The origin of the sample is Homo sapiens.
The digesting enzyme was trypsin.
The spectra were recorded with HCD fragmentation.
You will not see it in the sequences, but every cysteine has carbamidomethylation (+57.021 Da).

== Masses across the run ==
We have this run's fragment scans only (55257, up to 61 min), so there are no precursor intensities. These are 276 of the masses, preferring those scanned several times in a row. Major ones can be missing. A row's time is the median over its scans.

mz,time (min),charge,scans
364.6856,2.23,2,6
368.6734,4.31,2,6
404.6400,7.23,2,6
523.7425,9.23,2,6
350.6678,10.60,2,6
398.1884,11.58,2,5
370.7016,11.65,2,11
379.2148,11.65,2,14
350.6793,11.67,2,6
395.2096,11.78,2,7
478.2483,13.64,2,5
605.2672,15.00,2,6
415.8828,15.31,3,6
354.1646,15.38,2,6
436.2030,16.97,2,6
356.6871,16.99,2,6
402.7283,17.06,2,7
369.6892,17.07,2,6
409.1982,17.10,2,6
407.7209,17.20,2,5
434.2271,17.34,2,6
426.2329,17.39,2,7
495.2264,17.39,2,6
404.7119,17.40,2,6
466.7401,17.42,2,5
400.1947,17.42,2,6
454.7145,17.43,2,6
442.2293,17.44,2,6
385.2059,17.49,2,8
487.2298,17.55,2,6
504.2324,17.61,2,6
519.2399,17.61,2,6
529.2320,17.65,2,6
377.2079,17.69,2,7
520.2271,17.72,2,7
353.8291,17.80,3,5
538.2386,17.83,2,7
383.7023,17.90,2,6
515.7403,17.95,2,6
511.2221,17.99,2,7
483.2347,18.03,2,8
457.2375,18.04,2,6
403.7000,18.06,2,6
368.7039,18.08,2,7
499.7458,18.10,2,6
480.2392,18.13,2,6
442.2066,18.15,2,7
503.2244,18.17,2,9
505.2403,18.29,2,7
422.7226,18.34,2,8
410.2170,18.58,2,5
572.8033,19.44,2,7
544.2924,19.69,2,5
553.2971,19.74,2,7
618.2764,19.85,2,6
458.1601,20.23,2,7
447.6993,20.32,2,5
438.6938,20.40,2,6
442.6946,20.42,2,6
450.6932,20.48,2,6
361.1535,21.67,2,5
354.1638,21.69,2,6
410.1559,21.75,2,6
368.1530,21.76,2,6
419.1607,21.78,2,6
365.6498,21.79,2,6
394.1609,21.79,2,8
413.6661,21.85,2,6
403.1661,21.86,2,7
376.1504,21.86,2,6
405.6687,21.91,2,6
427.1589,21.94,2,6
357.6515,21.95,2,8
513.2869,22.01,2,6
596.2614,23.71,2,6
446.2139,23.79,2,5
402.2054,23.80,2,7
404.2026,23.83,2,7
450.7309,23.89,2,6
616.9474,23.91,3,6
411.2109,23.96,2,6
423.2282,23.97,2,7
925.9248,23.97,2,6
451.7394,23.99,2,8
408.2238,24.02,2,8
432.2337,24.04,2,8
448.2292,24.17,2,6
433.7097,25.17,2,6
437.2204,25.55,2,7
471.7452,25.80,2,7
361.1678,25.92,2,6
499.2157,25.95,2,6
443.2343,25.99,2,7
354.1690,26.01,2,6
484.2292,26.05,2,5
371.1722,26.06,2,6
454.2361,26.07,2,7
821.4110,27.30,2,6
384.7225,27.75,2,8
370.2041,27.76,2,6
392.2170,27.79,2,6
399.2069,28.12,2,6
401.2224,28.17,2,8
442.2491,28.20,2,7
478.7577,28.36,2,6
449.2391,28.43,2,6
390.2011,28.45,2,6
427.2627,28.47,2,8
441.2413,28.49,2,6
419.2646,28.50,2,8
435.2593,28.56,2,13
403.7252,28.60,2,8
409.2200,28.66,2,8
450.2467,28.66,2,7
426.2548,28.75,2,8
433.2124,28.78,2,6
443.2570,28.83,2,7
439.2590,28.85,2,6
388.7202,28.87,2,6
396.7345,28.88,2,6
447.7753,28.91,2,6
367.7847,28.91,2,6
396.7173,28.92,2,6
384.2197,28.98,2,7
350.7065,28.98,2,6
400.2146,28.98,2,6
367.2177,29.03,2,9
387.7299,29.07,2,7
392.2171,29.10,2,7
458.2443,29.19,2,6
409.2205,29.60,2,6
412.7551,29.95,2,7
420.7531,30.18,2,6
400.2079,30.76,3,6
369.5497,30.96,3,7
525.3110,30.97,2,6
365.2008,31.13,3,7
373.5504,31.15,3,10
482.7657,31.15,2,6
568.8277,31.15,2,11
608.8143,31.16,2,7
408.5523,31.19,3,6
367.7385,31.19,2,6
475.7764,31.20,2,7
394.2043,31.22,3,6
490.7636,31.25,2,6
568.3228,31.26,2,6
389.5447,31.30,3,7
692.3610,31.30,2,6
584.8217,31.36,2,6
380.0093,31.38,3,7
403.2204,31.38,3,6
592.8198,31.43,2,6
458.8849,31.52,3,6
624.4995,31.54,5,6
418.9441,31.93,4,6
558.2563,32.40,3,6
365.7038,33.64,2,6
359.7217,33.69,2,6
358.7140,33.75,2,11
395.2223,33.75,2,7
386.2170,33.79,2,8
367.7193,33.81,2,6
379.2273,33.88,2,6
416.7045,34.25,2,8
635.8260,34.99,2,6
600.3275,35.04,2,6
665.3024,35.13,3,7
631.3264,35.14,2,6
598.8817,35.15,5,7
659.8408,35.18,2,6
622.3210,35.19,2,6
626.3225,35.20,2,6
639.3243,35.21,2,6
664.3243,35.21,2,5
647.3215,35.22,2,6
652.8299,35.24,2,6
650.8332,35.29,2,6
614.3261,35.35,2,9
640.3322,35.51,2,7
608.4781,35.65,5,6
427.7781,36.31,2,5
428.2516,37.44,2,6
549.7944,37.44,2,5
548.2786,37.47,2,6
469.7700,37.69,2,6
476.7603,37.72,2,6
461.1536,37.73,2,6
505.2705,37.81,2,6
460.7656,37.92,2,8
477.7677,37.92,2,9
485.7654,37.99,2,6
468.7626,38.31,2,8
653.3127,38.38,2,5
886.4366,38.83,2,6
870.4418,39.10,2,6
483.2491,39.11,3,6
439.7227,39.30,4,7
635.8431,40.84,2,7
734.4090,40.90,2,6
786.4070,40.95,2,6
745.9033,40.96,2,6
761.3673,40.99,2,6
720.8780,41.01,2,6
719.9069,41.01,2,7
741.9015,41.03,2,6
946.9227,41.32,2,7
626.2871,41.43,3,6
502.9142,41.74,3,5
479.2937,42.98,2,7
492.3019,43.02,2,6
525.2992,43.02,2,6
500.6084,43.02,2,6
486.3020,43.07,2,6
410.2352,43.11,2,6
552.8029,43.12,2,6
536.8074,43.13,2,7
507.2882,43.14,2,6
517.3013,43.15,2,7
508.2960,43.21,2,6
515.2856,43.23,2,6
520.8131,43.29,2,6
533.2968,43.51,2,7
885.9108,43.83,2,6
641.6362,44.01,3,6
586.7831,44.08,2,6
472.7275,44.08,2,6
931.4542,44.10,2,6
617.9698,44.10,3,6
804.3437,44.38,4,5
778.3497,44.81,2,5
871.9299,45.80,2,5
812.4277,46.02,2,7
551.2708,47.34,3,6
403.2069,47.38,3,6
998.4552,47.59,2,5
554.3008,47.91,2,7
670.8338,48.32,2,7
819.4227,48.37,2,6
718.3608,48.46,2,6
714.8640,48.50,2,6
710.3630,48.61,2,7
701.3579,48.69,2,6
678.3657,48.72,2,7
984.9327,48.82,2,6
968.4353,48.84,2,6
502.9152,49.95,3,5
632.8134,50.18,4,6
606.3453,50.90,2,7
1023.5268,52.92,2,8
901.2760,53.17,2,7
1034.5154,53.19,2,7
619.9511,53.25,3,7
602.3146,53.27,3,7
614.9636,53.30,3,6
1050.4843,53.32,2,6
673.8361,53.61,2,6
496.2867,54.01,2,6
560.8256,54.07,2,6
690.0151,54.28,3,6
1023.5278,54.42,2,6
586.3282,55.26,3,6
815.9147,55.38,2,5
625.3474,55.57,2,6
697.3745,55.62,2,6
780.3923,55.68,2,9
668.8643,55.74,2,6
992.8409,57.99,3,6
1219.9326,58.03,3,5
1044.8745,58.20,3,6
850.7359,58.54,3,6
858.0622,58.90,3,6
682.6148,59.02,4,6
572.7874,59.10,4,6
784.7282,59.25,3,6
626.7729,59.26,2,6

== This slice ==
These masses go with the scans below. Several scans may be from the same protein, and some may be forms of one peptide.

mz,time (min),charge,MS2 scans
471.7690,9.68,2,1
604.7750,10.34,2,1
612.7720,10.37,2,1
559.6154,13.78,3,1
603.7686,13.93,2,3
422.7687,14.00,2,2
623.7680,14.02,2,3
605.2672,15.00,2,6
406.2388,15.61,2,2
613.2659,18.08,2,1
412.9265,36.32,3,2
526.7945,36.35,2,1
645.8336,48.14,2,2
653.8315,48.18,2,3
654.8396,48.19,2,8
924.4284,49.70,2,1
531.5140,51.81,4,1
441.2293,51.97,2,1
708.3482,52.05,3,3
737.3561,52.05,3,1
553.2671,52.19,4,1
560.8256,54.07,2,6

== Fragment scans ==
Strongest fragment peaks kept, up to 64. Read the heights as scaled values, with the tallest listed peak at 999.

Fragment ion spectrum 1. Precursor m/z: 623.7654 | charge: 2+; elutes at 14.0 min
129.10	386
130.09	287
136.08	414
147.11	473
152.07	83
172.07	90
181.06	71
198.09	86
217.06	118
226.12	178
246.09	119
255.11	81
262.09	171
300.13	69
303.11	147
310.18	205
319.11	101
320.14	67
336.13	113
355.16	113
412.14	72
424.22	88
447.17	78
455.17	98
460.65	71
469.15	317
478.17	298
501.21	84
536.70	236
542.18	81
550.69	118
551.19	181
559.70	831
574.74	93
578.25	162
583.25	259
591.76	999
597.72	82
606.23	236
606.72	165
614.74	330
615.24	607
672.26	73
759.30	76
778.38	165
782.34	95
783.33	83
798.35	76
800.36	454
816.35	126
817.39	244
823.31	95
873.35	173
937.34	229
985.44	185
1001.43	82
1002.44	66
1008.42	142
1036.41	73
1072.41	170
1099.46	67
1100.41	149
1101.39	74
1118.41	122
What each peak is: 147.11 is y1; 310.18 is y2; 424.22 is y3; 800.36 is y6; 985.44 is y8; 262.09 is b2; 319.11 is b3; 447.17 is b4; 823.31 is b7; 937.34 is b8; 1100.41 is b9; 129.10 is y1-H2O; 130.09 is y1-NH3; 782.34 is y6-H2O; 783.33 is y6-NH3; 198.09 is b2-CH4SO; 255.11 is b3-CH4SO; 759.30 is b7-CH4SO; 873.35 is b8-CH4SO; 1036.41 is b9-CH4SO; 1072.41 is a9; 591.76 is precursor-CH4SO^2; 300.13 is internal NGQ; 136.08 is Y immonium
Sequence: M[+15.9949]NGQPQENYK with a sodium ion in place of a proton (+21.982 Da); the site is not settled (90%)

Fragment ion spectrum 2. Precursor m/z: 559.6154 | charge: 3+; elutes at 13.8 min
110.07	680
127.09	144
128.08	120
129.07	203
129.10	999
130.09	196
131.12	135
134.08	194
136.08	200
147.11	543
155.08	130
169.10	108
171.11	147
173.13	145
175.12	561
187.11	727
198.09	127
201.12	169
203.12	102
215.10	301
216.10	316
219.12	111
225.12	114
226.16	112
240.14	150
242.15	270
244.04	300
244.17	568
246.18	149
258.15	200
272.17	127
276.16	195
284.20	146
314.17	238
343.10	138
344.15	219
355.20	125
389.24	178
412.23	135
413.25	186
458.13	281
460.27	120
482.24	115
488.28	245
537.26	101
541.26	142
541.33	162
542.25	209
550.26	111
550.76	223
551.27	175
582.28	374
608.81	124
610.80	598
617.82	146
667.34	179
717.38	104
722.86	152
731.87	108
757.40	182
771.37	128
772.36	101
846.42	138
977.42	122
What each peak is: 147.11 is y1; 244.17 is y2; 717.38 is y6; 846.42 is y7; 582.28 is y10^2; 610.80 is y11^2; 667.34 is y12^2; 129.07 is b2; 216.10 is b3; 129.10 is y1-H2O; 130.09 is y1-NH3; 226.16 is y2-H2O; 355.20 is y3-NH3; 198.09 is b3-H2O; 110.07 is H immonium; 136.08 is Y immonium
Sequence: AGSQLGPGYQ[+0.9840]HHAQPK (85%)
Protein: Kinesin-like protein KIF23 (KIF23, Q02241)

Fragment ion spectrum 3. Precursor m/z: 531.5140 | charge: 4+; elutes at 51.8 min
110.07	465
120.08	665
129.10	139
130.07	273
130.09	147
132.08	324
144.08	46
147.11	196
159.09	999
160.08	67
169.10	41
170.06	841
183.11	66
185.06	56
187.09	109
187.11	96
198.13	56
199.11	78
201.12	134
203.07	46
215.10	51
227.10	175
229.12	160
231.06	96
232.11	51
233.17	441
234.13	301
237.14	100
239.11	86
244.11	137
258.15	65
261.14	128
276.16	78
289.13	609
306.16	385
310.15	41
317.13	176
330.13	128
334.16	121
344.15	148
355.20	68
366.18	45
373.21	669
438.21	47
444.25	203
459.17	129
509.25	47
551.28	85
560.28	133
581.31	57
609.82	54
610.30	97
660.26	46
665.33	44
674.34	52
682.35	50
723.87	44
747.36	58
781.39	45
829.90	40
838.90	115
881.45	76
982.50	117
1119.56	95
What each peak is: 147.11 is y1; 276.16 is y2; 373.21 is y3; 187.11 is y3^2; 444.25 is y4; 581.31 is y5; 682.35 is y6; 881.45 is y8; 982.50 is y9; 1119.56 is y10; 560.28 is y10^2; 609.82 is y11^2; 674.34 is y12^2; 723.87 is y13^2; 781.39 is y14^2; 838.90 is y15^2; 334.16 is b2; 129.10 is y1-H2O; 130.09 is y1-NH3; 258.15 is y2-H2O; 355.20 is y3-H2O; 665.33 is y6-NH3; 551.28 is y10-H2O^2; 829.90 is y15-H2O^2; 306.16 is a2; 169.10 is internal AP; 199.11 is internal PE-CO; 201.12 is internal ID-CO; 203.07 is internal DD-CO; 215.10 is internal DV; 227.10 is internal PE; 229.12 is internal ID; 231.06 is internal DD; 237.14 is internal VH; 239.11 is internal HT; 310.15 is internal HTA; 330.13 is internal DDV; 344.15 is internal IDD; 366.18 is internal EVH; 438.21 is internal HTAQ; 459.17 is internal DDVE; 110.07 is H immonium; 120.08 is F immonium; 159.09 is W immonium
Sequence: WFIDDVEVHTAQTHAPEK (99%)

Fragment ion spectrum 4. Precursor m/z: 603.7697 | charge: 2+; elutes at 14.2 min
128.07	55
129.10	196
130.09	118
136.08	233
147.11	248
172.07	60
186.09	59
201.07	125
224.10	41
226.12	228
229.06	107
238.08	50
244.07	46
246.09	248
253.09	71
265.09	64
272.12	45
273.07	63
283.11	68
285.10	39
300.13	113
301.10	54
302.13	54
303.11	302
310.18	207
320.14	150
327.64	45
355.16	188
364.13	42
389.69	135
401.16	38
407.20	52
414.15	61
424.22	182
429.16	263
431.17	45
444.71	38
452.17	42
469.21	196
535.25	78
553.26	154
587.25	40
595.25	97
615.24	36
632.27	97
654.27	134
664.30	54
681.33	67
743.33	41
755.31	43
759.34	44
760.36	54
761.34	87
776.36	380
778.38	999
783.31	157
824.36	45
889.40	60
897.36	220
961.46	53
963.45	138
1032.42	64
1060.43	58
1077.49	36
What each peak is: no ion series assigned
Sequence: none found

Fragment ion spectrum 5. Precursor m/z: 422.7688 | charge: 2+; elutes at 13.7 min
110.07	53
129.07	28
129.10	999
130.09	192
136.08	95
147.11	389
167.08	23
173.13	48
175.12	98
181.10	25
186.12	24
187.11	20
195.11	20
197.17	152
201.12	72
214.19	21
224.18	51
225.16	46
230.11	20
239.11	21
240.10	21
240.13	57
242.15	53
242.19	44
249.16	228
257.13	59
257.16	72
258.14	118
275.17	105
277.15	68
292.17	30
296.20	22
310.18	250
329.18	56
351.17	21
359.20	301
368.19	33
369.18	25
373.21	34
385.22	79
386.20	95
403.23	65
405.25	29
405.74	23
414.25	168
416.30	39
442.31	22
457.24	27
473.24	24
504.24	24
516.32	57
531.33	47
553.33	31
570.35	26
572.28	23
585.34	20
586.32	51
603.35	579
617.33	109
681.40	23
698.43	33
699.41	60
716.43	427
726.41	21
What each peak is: 147.11 is y1; 275.17 is y2; 403.23 is y3; 603.35 is y5; 716.43 is y6; 242.19 is b2; 442.31 is b4; 570.35 is b5; 698.43 is b6; 129.10 is y1-H2O; 130.09 is y1-NH3; 257.16 is y2-H2O; 258.14 is y2-NH3; 385.22 is y3-H2O; 386.20 is y3-NH3; 473.24 is y4-NH3; 585.34 is y5-H2O; 586.32 is y5-NH3; 699.41 is y6-NH3; 224.18 is b2-H2O; 225.16 is b2-NH3; 553.33 is b5-NH3; 681.40 is b6-NH3; 214.19 is a2; 414.25 is precursor-NH3^2; 173.13 is internal IS-CO; 201.12 is internal IS; 257.13 is internal QQ; 329.18 is internal ISQ; 457.24 is internal ISQQ
Sequence: KLISQQK (98%)
Protein: T-complex protein 1 subunit eta (CCT7, Q99832)

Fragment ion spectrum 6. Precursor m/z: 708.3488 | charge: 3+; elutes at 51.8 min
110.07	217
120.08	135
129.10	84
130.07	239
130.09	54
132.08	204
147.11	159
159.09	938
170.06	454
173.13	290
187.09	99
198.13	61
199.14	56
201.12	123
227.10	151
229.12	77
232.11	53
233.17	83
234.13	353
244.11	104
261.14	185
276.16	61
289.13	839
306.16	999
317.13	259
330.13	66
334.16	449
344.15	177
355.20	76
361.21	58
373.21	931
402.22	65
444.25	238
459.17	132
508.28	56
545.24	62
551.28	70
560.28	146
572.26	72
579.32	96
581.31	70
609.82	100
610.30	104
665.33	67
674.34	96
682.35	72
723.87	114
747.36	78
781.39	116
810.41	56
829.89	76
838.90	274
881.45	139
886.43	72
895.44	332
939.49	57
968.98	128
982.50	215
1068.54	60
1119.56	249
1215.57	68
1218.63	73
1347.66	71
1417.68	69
Same neutral mass as scan 3, in a different charge state and at about the same time. The peaks in common include scan 3's y9, y10, y10^2, y11^2, y12^2, y13^2, y14^2 and y15^2.
What each peak is: 147.11 is y1; 276.16 is y2; 373.21 is y3; 444.25 is y4; 581.31 is y5; 682.35 is y6; 810.41 is y7; 881.45 is y8; 982.50 is y9; 1119.56 is y10; 560.28 is y10^2; 1218.63 is y11; 609.82 is y11^2; 1347.66 is y12; 674.34 is y12^2; 723.87 is y13^2; 781.39 is y14^2; 838.90 is y15^2; 895.44 is y16^2; 968.98 is y17^2; 334.16 is b2; 129.10 is y1-H2O; 130.09 is y1-NH3; 355.20 is y3-H2O; 665.33 is y6-NH3; 551.28 is y10-H2O^2; 829.89 is y15-H2O^2; 886.43 is y16-H2O^2; 306.16 is a2; 201.12 is internal ID-CO; 227.10 is internal PE; 229.12 is internal ID; 330.13 is internal DDV; 344.15 is internal IDD; 459.17 is internal DDVE; 110.07 is H immonium; 120.08 is F immonium; 159.09 is W immonium
Sequence: WFIDDVEVHTAQTHAPEK (99%)

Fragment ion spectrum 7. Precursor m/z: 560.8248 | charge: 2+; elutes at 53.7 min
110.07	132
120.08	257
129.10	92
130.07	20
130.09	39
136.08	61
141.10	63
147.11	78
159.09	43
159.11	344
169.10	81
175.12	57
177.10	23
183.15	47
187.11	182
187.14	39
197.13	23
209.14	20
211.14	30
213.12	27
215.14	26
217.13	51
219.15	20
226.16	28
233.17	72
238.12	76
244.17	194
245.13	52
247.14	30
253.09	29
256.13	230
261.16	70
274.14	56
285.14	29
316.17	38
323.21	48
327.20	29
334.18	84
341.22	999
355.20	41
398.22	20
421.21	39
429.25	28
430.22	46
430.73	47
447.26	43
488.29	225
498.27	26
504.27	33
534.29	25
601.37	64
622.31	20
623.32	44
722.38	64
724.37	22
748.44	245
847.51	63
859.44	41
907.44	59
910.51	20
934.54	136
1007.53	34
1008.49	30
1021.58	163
What each peak is: 147.11 is y1; 244.17 is y2; 341.22 is y3; 488.29 is y4; 601.37 is y5; 748.44 is y6; 847.51 is y7; 934.54 is y8; 1021.58 is y9; 187.11 is b2; 274.14 is b3; 129.10 is y1-H2O; 130.09 is y1-NH3; 226.16 is y2-H2O; 323.21 is y3-H2O; 169.10 is b2-H2O; 256.13 is b3-H2O; 355.20 is b4-H2O; 159.11 is a2; 217.13 is internal FP-CO; 219.15 is internal VF-CO; 233.17 is internal FI-CO; 245.13 is internal FP; 247.14 is internal VF; 261.16 is internal FI; 316.17 is internal SVF-H2O; 334.18 is internal SVF; 421.21 is internal SSVF; 447.26 is internal SVFI; 120.08 is F immonium
Sequence: VSSVFIFPPK (99%)

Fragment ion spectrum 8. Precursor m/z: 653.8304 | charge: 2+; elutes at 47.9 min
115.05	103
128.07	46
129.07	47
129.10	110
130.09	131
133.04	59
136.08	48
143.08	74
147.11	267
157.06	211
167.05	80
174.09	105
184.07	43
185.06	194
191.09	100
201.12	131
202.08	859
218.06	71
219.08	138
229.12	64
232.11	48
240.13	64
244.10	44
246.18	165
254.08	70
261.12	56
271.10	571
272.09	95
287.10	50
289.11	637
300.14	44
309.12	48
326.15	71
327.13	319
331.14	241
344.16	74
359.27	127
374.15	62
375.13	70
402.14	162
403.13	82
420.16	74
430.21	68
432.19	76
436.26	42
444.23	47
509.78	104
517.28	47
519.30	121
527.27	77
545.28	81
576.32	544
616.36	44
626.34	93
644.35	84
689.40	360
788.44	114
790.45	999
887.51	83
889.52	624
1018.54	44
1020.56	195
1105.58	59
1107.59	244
What each peak is: 147.11 is y1; 246.18 is y2; 359.27 is y3; 519.30 is y4; 576.32 is y5; 689.40 is y6; 790.45 is y7; 889.52 is y8; 1105.58 is y10; 202.08 is b2; 271.10 is b3; 129.10 is y1-H2O; 130.09 is y1-NH3; 436.26 is y8-H2O^2; 1018.54 is y9-H2O; 509.78 is y9-H2O^2; 184.07 is b2-H2O; 185.06 is b2-NH3; 254.08 is b3-NH3; 174.09 is a2; 201.12 is internal VT; 218.06 is internal GC; 331.14 is internal LGC; 430.21 is internal GCLV; 432.19 is internal TLGC; 444.23 is internal LGCL; 133.04 is C(cam) immonium
Sequence: SNS[-18.0106]M[+15.9949]VTLGCLVK (85%)

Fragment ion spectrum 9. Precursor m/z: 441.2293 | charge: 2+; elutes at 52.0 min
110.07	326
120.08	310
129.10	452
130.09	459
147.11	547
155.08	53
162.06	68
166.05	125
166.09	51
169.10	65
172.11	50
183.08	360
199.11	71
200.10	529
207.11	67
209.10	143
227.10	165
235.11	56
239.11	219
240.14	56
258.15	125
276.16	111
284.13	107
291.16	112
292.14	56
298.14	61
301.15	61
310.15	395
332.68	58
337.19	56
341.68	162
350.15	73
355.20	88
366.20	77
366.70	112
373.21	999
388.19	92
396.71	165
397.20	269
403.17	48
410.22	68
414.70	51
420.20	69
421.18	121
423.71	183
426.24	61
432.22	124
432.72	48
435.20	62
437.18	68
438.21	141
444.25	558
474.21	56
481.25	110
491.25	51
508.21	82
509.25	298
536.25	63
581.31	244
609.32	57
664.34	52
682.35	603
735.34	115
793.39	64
Relative to scan 6, this peptide measures about 1241.58 Da lighter. Shared peaks include that scan's y1, y2, y3, y4, y5 and y6.
What each peak is: 147.11 is y1; 276.16 is y2; 373.21 is y3; 444.25 is y4; 581.31 is y5; 291.16 is y5^2; 682.35 is y6; 341.68 is y6^2; 200.10 is b2; 301.15 is b3; 438.21 is b4; 509.25 is b5; 735.34 is b7; 129.10 is y1-H2O; 130.09 is y1-NH3; 258.15 is y2-H2O; 355.20 is y3-H2O; 426.24 is y4-H2O; 664.34 is y6-H2O; 332.68 is y6-H2O^2; 793.39 is y7-NH3; 396.71 is y7-H2O^2; 397.20 is y7-NH3^2; 183.08 is b2-NH3; 284.13 is b3-NH3; 420.20 is b4-H2O; 421.18 is b4-NH3; 172.11 is a2; 410.22 is a4; 481.25 is a5; 432.22 is precursor-H2O^2; 432.72 is precursor-NH3^2; 169.10 is internal AP; 199.11 is internal PE-CO; 209.10 is internal HA; 227.10 is internal PE; 239.11 is internal TH; 292.14 is internal THA-H2O; 298.14 is internal APE; 310.15 is internal THA; 435.20 is internal HAPE; 110.07 is H immonium
Sequence: AQTHAPEK (99%)

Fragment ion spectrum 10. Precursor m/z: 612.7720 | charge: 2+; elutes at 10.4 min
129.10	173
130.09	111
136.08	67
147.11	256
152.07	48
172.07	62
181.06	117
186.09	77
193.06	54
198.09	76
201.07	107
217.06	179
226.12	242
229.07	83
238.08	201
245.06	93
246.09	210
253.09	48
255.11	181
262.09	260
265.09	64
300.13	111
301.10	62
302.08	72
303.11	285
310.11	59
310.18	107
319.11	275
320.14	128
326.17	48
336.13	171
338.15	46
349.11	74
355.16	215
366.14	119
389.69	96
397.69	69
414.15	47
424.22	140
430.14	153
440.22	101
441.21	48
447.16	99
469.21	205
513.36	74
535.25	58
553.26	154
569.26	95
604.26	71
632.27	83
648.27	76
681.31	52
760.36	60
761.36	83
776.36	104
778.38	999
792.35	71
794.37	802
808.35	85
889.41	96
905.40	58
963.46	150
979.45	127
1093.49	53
Against scan 1, the neutral mass is about 21.99 Da lighter. Recurring here: that scan's b2, b3, b4, y1, y2 and y3. Shifted by that mass: scan 1's y6 to 778.38, y8 to 963.46.
What each peak is: 147.11 is y1; 310.18 is y2; 424.22 is y3; 553.26 is y4; 681.31 is y5; 778.38 is y6; 389.69 is y6^2; 963.46 is y8; 262.09 is b2; 319.11 is b3; 447.16 is b4; 129.10 is y1-H2O; 130.09 is y1-NH3; 535.25 is y4-H2O; 760.36 is y6-H2O; 761.36 is y6-NH3; 889.41 is y7-NH3; 198.09 is b2-CH4SO; 245.06 is b2-NH3; 255.11 is b3-CH4SO; 301.10 is b3-H2O; 302.08 is b3-NH3; 430.14 is b4-NH3; 604.26 is precursor-NH3^2; 300.13 is internal NGQ; 355.16 is internal PQE; 469.21 is internal PQEN; 632.27 is internal PQENY; 136.08 is Y immonium
Sequence: M[+15.9949]NGQPQENYK (99%)

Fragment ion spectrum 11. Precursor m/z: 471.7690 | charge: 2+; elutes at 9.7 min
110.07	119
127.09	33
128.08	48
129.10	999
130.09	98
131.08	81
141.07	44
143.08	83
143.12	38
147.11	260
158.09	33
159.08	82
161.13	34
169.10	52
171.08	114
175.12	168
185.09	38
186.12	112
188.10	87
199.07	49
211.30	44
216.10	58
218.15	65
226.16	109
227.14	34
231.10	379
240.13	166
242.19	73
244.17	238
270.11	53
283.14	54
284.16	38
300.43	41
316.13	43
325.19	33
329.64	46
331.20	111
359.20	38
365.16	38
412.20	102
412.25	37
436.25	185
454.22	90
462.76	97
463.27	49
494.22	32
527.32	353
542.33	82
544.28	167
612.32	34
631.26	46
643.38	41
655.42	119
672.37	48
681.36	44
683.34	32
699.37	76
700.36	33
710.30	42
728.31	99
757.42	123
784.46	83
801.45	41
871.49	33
What each peak is: 147.11 is y1; 244.17 is y2; 331.20 is y3; 527.32 is y5; 655.42 is y6; 784.46 is y7; 871.49 is y8; 436.25 is y8^2; 159.08 is b2; 699.37 is b7; 129.10 is y1-H2O; 130.09 is y1-NH3; 226.16 is y2-H2O; 227.14 is y2-NH3; 412.25 is y4-H2O; 141.07 is b2-H2O; 270.11 is b3-H2O; 681.36 is b7-H2O; 131.08 is a2; 462.76 is precursor-H2O^2; 284.16 is internal PVS
Sequence: ASEKPVSPK (99%)
Protein: Isoform 1 of Rho guanine nucleotide exchange factor 7 (ARHGEF7, Q14155-1) (or a close relative)

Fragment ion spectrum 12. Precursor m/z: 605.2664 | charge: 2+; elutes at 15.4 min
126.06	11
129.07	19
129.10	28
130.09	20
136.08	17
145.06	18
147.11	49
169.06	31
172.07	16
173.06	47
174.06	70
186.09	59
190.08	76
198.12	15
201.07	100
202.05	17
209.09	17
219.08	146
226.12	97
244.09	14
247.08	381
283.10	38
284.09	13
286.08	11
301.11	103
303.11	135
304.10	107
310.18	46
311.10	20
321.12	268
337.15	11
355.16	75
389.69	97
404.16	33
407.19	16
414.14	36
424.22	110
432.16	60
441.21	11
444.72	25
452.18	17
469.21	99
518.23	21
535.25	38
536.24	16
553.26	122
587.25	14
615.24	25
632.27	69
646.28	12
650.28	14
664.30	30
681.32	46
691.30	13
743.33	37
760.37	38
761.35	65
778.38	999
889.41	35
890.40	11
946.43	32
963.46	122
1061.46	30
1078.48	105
Relative to scan 10, the neutral mass is about 15.01 Da lighter. Shared peaks include scan 10's y1, y2, y3, y4, y5, y6, y6^2 and y8. Moved by the same mass: scan 10's b2 to 247.08, b3 to 304.10, b4 to 432.16.
What each peak is: 147.11 is y1; 310.18 is y2; 424.22 is y3; 553.26 is y4; 681.32 is y5; 778.38 is y6; 389.69 is y6^2; 963.46 is y8; 1078.48 is y9; 247.08 is b2; 304.10 is b3; 432.16 is b4; 129.10 is y1-H2O; 130.09 is y1-NH3; 407.19 is y3-NH3; 535.25 is y4-H2O; 536.24 is y4-NH3; 664.30 is y5-NH3; 760.37 is y6-H2O; 761.35 is y6-NH3; 889.41 is y7-NH3; 444.72 is y7-H2O^2; 946.43 is y8-NH3; 1061.46 is y9-NH3; 286.08 is b3-H2O; 414.14 is b4-H2O; 219.08 is a2; 404.16 is a4; 145.06 is internal N[+0.9840]G-CO; 173.06 is internal N[+0.9840]G; 186.09 is internal GQ; 198.12 is internal QP-CO; 226.12 is internal QP; 244.09 is internal EN; 301.11 is internal N[+0.9840]GQ; 337.15 is internal PQE-H2O; 355.16 is internal PQE; 469.21 is internal PQEN; 632.27 is internal PQENY; 136.08 is Y immonium
Sequence: MN[+0.9840]GQPQENYK (99%)

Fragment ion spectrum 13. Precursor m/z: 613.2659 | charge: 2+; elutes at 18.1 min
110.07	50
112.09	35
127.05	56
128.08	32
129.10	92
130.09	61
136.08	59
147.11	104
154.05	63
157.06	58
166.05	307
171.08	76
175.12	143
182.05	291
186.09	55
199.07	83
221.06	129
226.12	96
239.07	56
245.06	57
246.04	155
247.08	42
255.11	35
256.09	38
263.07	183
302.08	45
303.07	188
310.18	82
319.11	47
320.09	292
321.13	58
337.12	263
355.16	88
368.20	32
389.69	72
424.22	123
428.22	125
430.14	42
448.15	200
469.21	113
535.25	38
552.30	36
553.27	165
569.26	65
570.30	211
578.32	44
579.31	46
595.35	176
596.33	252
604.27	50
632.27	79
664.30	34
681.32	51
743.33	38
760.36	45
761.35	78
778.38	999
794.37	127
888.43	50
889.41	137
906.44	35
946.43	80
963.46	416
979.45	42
Relative to scan 10, this peptide measures about 0.99 Da heavier. Recurring here: scan 10's y1, y2, y3, y4, y5, y6, y6^2 and y8. Shifted by that mass: scan 10's b2 to 263.07, b3 to 320.09, b4 to 448.15.
What each peak is: 147.11 is y1; 310.18 is y2; 424.22 is y3; 553.27 is y4; 681.32 is y5; 778.38 is y6; 389.69 is y6^2; 906.44 is y7; 963.46 is y8; 263.07 is b2; 320.09 is b3; 448.15 is b4; 129.10 is y1-H2O; 130.09 is y1-NH3; 535.25 is y4-H2O; 664.30 is y5-NH3; 760.36 is y6-H2O; 761.35 is y6-NH3; 888.43 is y7-H2O; 889.41 is y7-NH3; 946.43 is y8-NH3; 199.07 is b2-CH4SO; 245.06 is b2-H2O; 246.04 is b2-NH3; 256.09 is b3-CH4SO; 302.08 is b3-H2O; 303.07 is b3-NH3; 430.14 is b4-H2O; 186.09 is internal GQ; 226.12 is internal QP; 355.16 is internal PQE; 469.21 is internal PQEN; 632.27 is internal PQENY; 136.08 is Y immonium
Sequence: M[+15.9949]N[+0.9840]GQPQENYK (98%)

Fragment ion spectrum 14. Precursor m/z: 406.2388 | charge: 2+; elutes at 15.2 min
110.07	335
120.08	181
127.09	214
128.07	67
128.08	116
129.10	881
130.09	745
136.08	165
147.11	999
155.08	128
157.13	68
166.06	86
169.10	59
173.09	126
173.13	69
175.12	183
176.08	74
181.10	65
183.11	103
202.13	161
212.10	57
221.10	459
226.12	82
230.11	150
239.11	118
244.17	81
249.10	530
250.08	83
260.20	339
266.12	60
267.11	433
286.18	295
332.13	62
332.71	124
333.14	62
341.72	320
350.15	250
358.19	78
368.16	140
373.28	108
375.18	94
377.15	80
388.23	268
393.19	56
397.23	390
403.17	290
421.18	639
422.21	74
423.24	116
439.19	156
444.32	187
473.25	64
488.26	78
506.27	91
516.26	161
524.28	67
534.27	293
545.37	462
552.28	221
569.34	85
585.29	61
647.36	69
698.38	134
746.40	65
What each peak is: 147.11 is y1; 260.20 is y2; 373.28 is y3; 444.32 is y4; 545.37 is y5; 341.72 is y6^2; 267.11 is b2; 368.16 is b3; 439.19 is b4; 552.28 is b5; 129.10 is y1-H2O; 130.09 is y1-NH3; 332.71 is y6-H2O^2; 249.10 is b2-H2O; 350.15 is b3-H2O; 421.18 is b4-H2O; 534.27 is b5-H2O; 647.36 is b6-H2O; 239.11 is a2; 524.28 is a5; 397.23 is precursor-H2O^2; 155.08 is internal TA-H2O; 173.09 is internal TA; 286.18 is internal TAL; 423.24 is internal HTAL; 110.07 is H immonium
Sequence: EHTALLK (99%)
Protein: Large ribosomal subunit protein eL33 (RPL35A, P18077)

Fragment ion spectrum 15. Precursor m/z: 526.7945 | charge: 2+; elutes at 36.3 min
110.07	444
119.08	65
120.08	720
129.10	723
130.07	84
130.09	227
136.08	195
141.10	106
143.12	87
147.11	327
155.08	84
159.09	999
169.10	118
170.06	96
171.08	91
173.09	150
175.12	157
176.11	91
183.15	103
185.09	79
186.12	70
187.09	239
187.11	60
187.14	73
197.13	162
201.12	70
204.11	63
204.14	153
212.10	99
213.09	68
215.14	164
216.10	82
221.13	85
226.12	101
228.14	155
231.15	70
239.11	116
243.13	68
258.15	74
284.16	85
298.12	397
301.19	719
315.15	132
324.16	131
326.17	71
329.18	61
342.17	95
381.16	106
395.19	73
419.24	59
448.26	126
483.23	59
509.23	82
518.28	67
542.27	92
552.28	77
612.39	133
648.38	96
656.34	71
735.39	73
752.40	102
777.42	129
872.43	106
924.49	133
What each peak is: 147.11 is y1; 204.14 is y2; 301.19 is y3; 448.26 is y4; 648.38 is y6; 777.42 is y7; 924.49 is y8; 752.40 is b6; 129.10 is y1-H2O; 130.09 is y1-NH3; 186.12 is y2-H2O; 187.11 is y2-NH3; 284.16 is y3-NH3; 518.28 is precursor-NH3^2; 120.08 is F immonium
Sequence: KFESLFPGK (99%)
Protein: Protein flightless-1 homolog (FLII, Q13045)

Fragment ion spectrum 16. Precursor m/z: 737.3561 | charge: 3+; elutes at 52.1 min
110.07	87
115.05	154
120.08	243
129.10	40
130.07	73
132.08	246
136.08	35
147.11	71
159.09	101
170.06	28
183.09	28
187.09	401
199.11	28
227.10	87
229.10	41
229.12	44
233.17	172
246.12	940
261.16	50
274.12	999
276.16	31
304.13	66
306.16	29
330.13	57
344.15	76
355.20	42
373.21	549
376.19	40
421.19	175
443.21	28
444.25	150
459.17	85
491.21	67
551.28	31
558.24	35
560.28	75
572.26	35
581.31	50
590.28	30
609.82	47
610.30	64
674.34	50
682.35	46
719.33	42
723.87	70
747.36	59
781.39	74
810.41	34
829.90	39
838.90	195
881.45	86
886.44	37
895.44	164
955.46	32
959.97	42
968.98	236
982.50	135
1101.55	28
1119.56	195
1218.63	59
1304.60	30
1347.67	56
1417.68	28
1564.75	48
Against scan 3, this peptide measures about 87.02 Da heavier. Recurring here: scan 3's y9, y10, y10^2, y11^2, y12^2, y13^2, y14^2 and y15^2.
What each peak is: 147.11 is y1; 276.16 is y2; 373.21 is y3; 444.25 is y4; 581.31 is y5; 682.35 is y6; 810.41 is y7; 881.45 is y8; 982.50 is y9; 1119.56 is y10; 560.28 is y10^2; 1218.63 is y11; 609.82 is y11^2; 1347.67 is y12; 674.34 is y12^2; 723.87 is y13^2; 781.39 is y14^2; 838.90 is y15^2; 895.44 is y16^2; 968.98 is y17^2; 274.12 is b2; 421.19 is b3; 129.10 is y1-H2O; 355.20 is y3-H2O; 1101.55 is y10-H2O; 551.28 is y10-H2O^2; 829.90 is y15-H2O^2; 886.44 is y16-H2O^2; 959.97 is y17-H2O^2; 246.12 is a2; 199.11 is internal PE-CO; 227.10 is internal PE; 229.12 is internal ID; 233.17 is internal FI-CO; 261.16 is internal FI; 330.13 is internal DDV; 344.15 is internal IDD; 376.19 is internal FID; 443.21 is internal IDDV; 459.17 is internal DDVE; 491.21 is internal FIDD; 110.07 is H immonium; 120.08 is F immonium; 159.09 is W immonium
Sequence: SWFIDDVEVHTAQTHAPEK (99%)

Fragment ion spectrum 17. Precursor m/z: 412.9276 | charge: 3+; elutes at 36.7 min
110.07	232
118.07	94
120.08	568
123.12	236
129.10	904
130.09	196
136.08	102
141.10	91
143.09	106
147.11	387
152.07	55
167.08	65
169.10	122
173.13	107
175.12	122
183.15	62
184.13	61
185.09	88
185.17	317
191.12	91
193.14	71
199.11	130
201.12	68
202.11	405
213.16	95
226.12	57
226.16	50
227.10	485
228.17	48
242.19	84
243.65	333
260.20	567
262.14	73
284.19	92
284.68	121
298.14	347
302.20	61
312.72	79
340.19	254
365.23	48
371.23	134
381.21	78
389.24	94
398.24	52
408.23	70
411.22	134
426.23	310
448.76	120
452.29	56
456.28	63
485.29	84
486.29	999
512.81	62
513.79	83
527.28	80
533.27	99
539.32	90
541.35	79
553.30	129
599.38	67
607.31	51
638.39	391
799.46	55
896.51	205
What each peak is: 147.11 is y1; 260.20 is y2; 389.24 is y3; 486.29 is y4; 243.65 is y4^2; 599.38 is y5; 799.46 is y7; 896.51 is y8; 448.76 is y8^2; 512.81 is y9^2; 213.16 is b2; 638.39 is b6; 129.10 is y1-H2O; 130.09 is y1-NH3; 242.19 is y2-H2O; 371.23 is y3-H2O; 185.17 is a2; 298.14 is internal PAE; 340.19 is internal EIP; 411.22 is internal PAEI; 426.23 is internal KPAE
Sequence: IVKPAEIPELK (99%)
Protein: Kanadaptin (SLC4A1AP, Q9BWU0)

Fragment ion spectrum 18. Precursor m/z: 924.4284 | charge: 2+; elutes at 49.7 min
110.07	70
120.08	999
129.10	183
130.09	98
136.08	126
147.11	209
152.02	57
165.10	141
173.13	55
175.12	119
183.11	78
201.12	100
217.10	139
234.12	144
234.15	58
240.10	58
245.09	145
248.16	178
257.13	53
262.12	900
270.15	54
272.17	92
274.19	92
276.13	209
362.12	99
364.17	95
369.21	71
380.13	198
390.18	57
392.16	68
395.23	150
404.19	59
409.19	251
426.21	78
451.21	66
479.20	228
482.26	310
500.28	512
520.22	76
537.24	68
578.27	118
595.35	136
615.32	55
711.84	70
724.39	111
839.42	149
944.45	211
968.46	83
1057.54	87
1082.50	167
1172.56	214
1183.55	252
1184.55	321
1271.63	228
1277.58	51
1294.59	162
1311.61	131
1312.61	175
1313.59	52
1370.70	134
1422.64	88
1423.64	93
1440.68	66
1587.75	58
What each peak is: no ion series assigned
Sequence: no reliable match

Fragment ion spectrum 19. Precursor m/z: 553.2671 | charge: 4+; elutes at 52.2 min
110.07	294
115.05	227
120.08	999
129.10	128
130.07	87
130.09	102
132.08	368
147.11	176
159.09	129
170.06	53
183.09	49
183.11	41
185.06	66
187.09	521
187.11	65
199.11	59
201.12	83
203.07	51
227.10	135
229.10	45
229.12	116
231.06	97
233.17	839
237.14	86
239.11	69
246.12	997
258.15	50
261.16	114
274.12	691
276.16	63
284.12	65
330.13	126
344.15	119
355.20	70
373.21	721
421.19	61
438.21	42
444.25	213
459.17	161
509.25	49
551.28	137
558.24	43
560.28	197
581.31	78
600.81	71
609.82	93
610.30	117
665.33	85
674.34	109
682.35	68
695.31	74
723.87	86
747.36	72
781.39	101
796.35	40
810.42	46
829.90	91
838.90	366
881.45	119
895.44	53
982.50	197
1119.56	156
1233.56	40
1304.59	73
Same neutral mass as scan 16, in a different charge state and at about the same time. Shared peaks include that scan's y10, y10^2, y11^2, y12^2, y13^2, y14^2, y15^2 and y16^2.
What each peak is: 147.11 is y1; 276.16 is y2; 373.21 is y3; 187.11 is y3^2; 444.25 is y4; 581.31 is y5; 682.35 is y6; 810.42 is y7; 881.45 is y8; 982.50 is y9; 1119.56 is y10; 560.28 is y10^2; 609.82 is y11^2; 674.34 is y12^2; 723.87 is y13^2; 781.39 is y14^2; 838.90 is y15^2; 895.44 is y16^2; 274.12 is b2; 421.19 is b3; 129.10 is y1-H2O; 130.09 is y1-NH3; 258.15 is y2-H2O; 355.20 is y3-H2O; 665.33 is y6-NH3; 551.28 is y10-H2O^2; 600.81 is y11-H2O^2; 829.90 is y15-H2O^2; 246.12 is a2; 199.11 is internal PE-CO; 201.12 is internal ID-CO; 203.07 is internal DD-CO; 227.10 is internal PE; 229.12 is internal ID; 231.06 is internal DD; 233.17 is internal FI-CO; 237.14 is internal VH; 239.11 is internal HT; 261.16 is internal FI; 330.13 is internal DDV; 344.15 is internal IDD; 438.21 is internal HTAQ; 459.17 is internal DDVE; 110.07 is H immonium; 120.08 is F immonium; 159.09 is W immonium
Sequence: SWFIDDVEVHTAQTHAPEK (90%)

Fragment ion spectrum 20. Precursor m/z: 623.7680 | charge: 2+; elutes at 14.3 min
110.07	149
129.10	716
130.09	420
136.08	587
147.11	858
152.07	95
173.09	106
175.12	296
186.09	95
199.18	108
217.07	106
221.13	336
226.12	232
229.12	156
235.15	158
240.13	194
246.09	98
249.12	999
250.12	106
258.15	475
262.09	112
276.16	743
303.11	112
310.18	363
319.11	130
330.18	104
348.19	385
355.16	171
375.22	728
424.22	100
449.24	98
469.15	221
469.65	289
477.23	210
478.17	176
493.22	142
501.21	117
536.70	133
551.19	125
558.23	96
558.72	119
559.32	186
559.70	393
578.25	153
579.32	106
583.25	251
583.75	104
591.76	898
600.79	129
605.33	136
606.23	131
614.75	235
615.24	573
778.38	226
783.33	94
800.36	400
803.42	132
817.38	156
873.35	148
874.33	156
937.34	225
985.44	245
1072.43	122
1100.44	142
Same precursor as scan 1 and at about the same time. Recurring here: scan 1's b2, b3, y1, y2, y3, y6 and y8.
What each peak is: 147.11 is y1; 310.18 is y2; 424.22 is y3; 800.36 is y6; 985.44 is y8; 493.22 is y8^2; 262.09 is b2; 319.11 is b3; 129.10 is y1-H2O; 130.09 is y1-NH3; 783.33 is y6-NH3; 873.35 is b8-CH4SO; 591.76 is precursor-CH4SO^2; 136.08 is Y immonium
Sequence: M[+15.9949]NGQPQENYK with a sodium ion in place of a proton (+21.982 Da) (unlocalised) (90%)

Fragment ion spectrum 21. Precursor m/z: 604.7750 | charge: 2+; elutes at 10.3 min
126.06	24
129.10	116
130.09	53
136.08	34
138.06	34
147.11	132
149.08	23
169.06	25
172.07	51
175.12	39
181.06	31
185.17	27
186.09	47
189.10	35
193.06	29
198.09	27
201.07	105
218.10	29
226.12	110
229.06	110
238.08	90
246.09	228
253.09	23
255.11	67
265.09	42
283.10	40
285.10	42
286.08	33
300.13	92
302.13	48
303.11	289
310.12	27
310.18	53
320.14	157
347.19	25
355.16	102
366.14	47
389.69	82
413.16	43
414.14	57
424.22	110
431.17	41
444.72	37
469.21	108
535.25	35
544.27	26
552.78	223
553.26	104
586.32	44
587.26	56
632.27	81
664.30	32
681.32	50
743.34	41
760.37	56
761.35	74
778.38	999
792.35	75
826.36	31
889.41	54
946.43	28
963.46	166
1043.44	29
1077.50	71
Compared with scan 12, the neutral mass is about 0.98 Da lighter. The peaks in common include that scan's y1, y2, y3, y4, y5, y6, y6^2 and y8. Shifted by that mass: scan 12's b2 to 246.09, b3 to 303.11, b4 to 431.17, y9 to 1077.50.
What each peak is: 147.11 is y1; 310.18 is y2; 424.22 is y3; 553.26 is y4; 681.32 is y5; 778.38 is y6; 389.69 is y6^2; 963.46 is y8; 1077.50 is y9; 246.09 is b2; 303.11 is b3; 431.17 is b4; 129.10 is y1-H2O; 130.09 is y1-NH3; 535.25 is y4-H2O; 664.30 is y5-NH3; 760.37 is y6-H2O; 761.35 is y6-NH3; 889.41 is y7-NH3; 444.72 is y7-H2O^2; 946.43 is y8-NH3; 229.06 is b2-NH3; 285.10 is b3-H2O; 286.08 is b3-NH3; 413.16 is b4-H2O; 414.14 is b4-NH3; 218.10 is a2; 172.07 is internal NG; 186.09 is internal GQ; 226.12 is internal QP; 300.13 is internal NGQ; 355.16 is internal PQE; 469.21 is internal PQEN; 632.27 is internal PQENY; 136.08 is Y immonium
Sequence: MNGQPQENYK (99%)

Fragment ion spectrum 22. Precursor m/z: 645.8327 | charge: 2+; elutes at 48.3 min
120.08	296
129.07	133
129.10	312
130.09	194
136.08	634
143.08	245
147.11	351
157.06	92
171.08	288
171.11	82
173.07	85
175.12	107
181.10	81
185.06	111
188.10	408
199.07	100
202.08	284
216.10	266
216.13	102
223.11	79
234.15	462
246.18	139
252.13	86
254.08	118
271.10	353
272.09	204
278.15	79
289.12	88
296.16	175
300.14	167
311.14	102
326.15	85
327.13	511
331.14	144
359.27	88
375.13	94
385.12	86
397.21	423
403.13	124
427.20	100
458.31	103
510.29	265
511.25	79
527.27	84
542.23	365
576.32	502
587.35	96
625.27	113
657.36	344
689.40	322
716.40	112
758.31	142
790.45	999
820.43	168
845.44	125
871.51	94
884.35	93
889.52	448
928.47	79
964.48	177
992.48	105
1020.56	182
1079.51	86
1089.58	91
Compared with scan 8, the neutral mass is about 16.00 Da lighter. Shared peaks include scan 8's b3, y1, y2, y3, y5, y6, y7 and y8. Moved by the same mass: that scan's y10 to 1089.58.
What each peak is: 147.11 is y1; 246.18 is y2; 359.27 is y3; 576.32 is y5; 689.40 is y6; 790.45 is y7; 889.52 is y8; 1020.56 is y9; 1089.58 is y10; 202.08 is b2; 271.10 is b3; 129.10 is y1-H2O; 130.09 is y1-NH3; 871.51 is y8-H2O; 185.06 is b2-NH3; 254.08 is b3-NH3; 385.12 is b4-NH3; 300.14 is internal S[-18.0106]MV; 331.14 is internal LGC
Sequence: SNS[-18.0106]MVTLGCLVK (90%)

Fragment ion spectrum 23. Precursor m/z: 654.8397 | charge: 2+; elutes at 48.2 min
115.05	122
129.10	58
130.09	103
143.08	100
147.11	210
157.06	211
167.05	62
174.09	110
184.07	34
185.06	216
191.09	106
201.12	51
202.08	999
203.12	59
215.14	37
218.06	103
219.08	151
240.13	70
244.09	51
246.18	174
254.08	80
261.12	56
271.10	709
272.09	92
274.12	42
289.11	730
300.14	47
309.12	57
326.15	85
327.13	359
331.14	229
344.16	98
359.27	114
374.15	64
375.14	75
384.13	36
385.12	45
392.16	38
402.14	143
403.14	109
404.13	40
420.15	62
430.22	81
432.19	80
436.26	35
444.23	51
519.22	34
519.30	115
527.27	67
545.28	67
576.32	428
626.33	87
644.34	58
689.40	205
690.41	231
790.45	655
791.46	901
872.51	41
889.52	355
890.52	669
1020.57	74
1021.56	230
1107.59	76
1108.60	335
Relative to scan 22, the neutral mass is about 18.01 Da heavier. The peaks in common include scan 22's y1, y2, y3, y5, y6, y7, y8 and y9. Shifted by that mass: scan 22's b3 to 289.11, y10 to 1107.59.
What each peak is: 147.11 is y1; 246.18 is y2; 359.27 is y3; 519.30 is y4; 576.32 is y5; 689.40 is y6; 790.45 is y7; 889.52 is y8; 1020.57 is y9; 1107.59 is y10; 202.08 is b2; 289.11 is b3; 420.15 is b4; 519.22 is b5; 129.10 is y1-H2O; 130.09 is y1-NH3; 436.26 is y8-H2O^2; 184.07 is b2-H2O; 185.06 is b2-NH3; 271.10 is b3-H2O; 272.09 is b3-NH3; 402.14 is b4-H2O; 174.09 is a2; 261.12 is a3; 392.16 is a4; 191.09 is internal SM-CO; 201.12 is internal VT; 215.14 is internal TL; 218.06 is internal GC; 219.08 is internal SM; 274.12 is internal CL; 331.14 is internal LGC; 430.22 is internal GCLV; 432.19 is internal NSMV; 444.23 is internal LGCL
Sequence: SNSMVTLGCLVK (99%)

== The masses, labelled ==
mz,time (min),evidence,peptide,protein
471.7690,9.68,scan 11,ASEKPVSPK,ARHGEF7 (or a close relative)
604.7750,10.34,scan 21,MNGQPQENYK,-
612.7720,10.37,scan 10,M[+15.9949]NGQPQENYK,-
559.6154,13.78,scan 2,AGSQLGPGYQ[+0.9840]HHAQPK,KIF23
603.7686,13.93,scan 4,unknown,-
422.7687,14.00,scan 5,KLISQQK,CCT7
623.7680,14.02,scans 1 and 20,M[+15.9949]NGQPQENYK with a sodium ion in place of a proton (+21.982 Da) (unlocalised),-
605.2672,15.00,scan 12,MN[+0.9840]GQPQENYK,-
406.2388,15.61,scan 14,EHTALLK,RPL35A
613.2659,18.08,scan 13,M[+15.9949]N[+0.9840]GQPQENYK,-
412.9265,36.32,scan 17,IVKPAEIPELK,SLC4A1AP
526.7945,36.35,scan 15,KFESLFPGK,FLII
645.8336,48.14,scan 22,SNS[-18.0106]MVTLGCLVK,-
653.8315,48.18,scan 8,SNS[-18.0106]M[+15.9949]VTLGCLVK,-
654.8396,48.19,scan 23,SNSMVTLGCLVK,-
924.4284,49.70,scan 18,unknown,-
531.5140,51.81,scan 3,WFIDDVEVHTAQTHAPEK,-
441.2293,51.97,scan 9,AQTHAPEK,-
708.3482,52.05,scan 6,WFIDDVEVHTAQTHAPEK,-
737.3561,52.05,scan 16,SWFIDDVEVHTAQTHAPEK,-
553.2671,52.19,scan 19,SWFIDDVEVHTAQTHAPEK,-
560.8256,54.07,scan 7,VSSVFIFPPK,-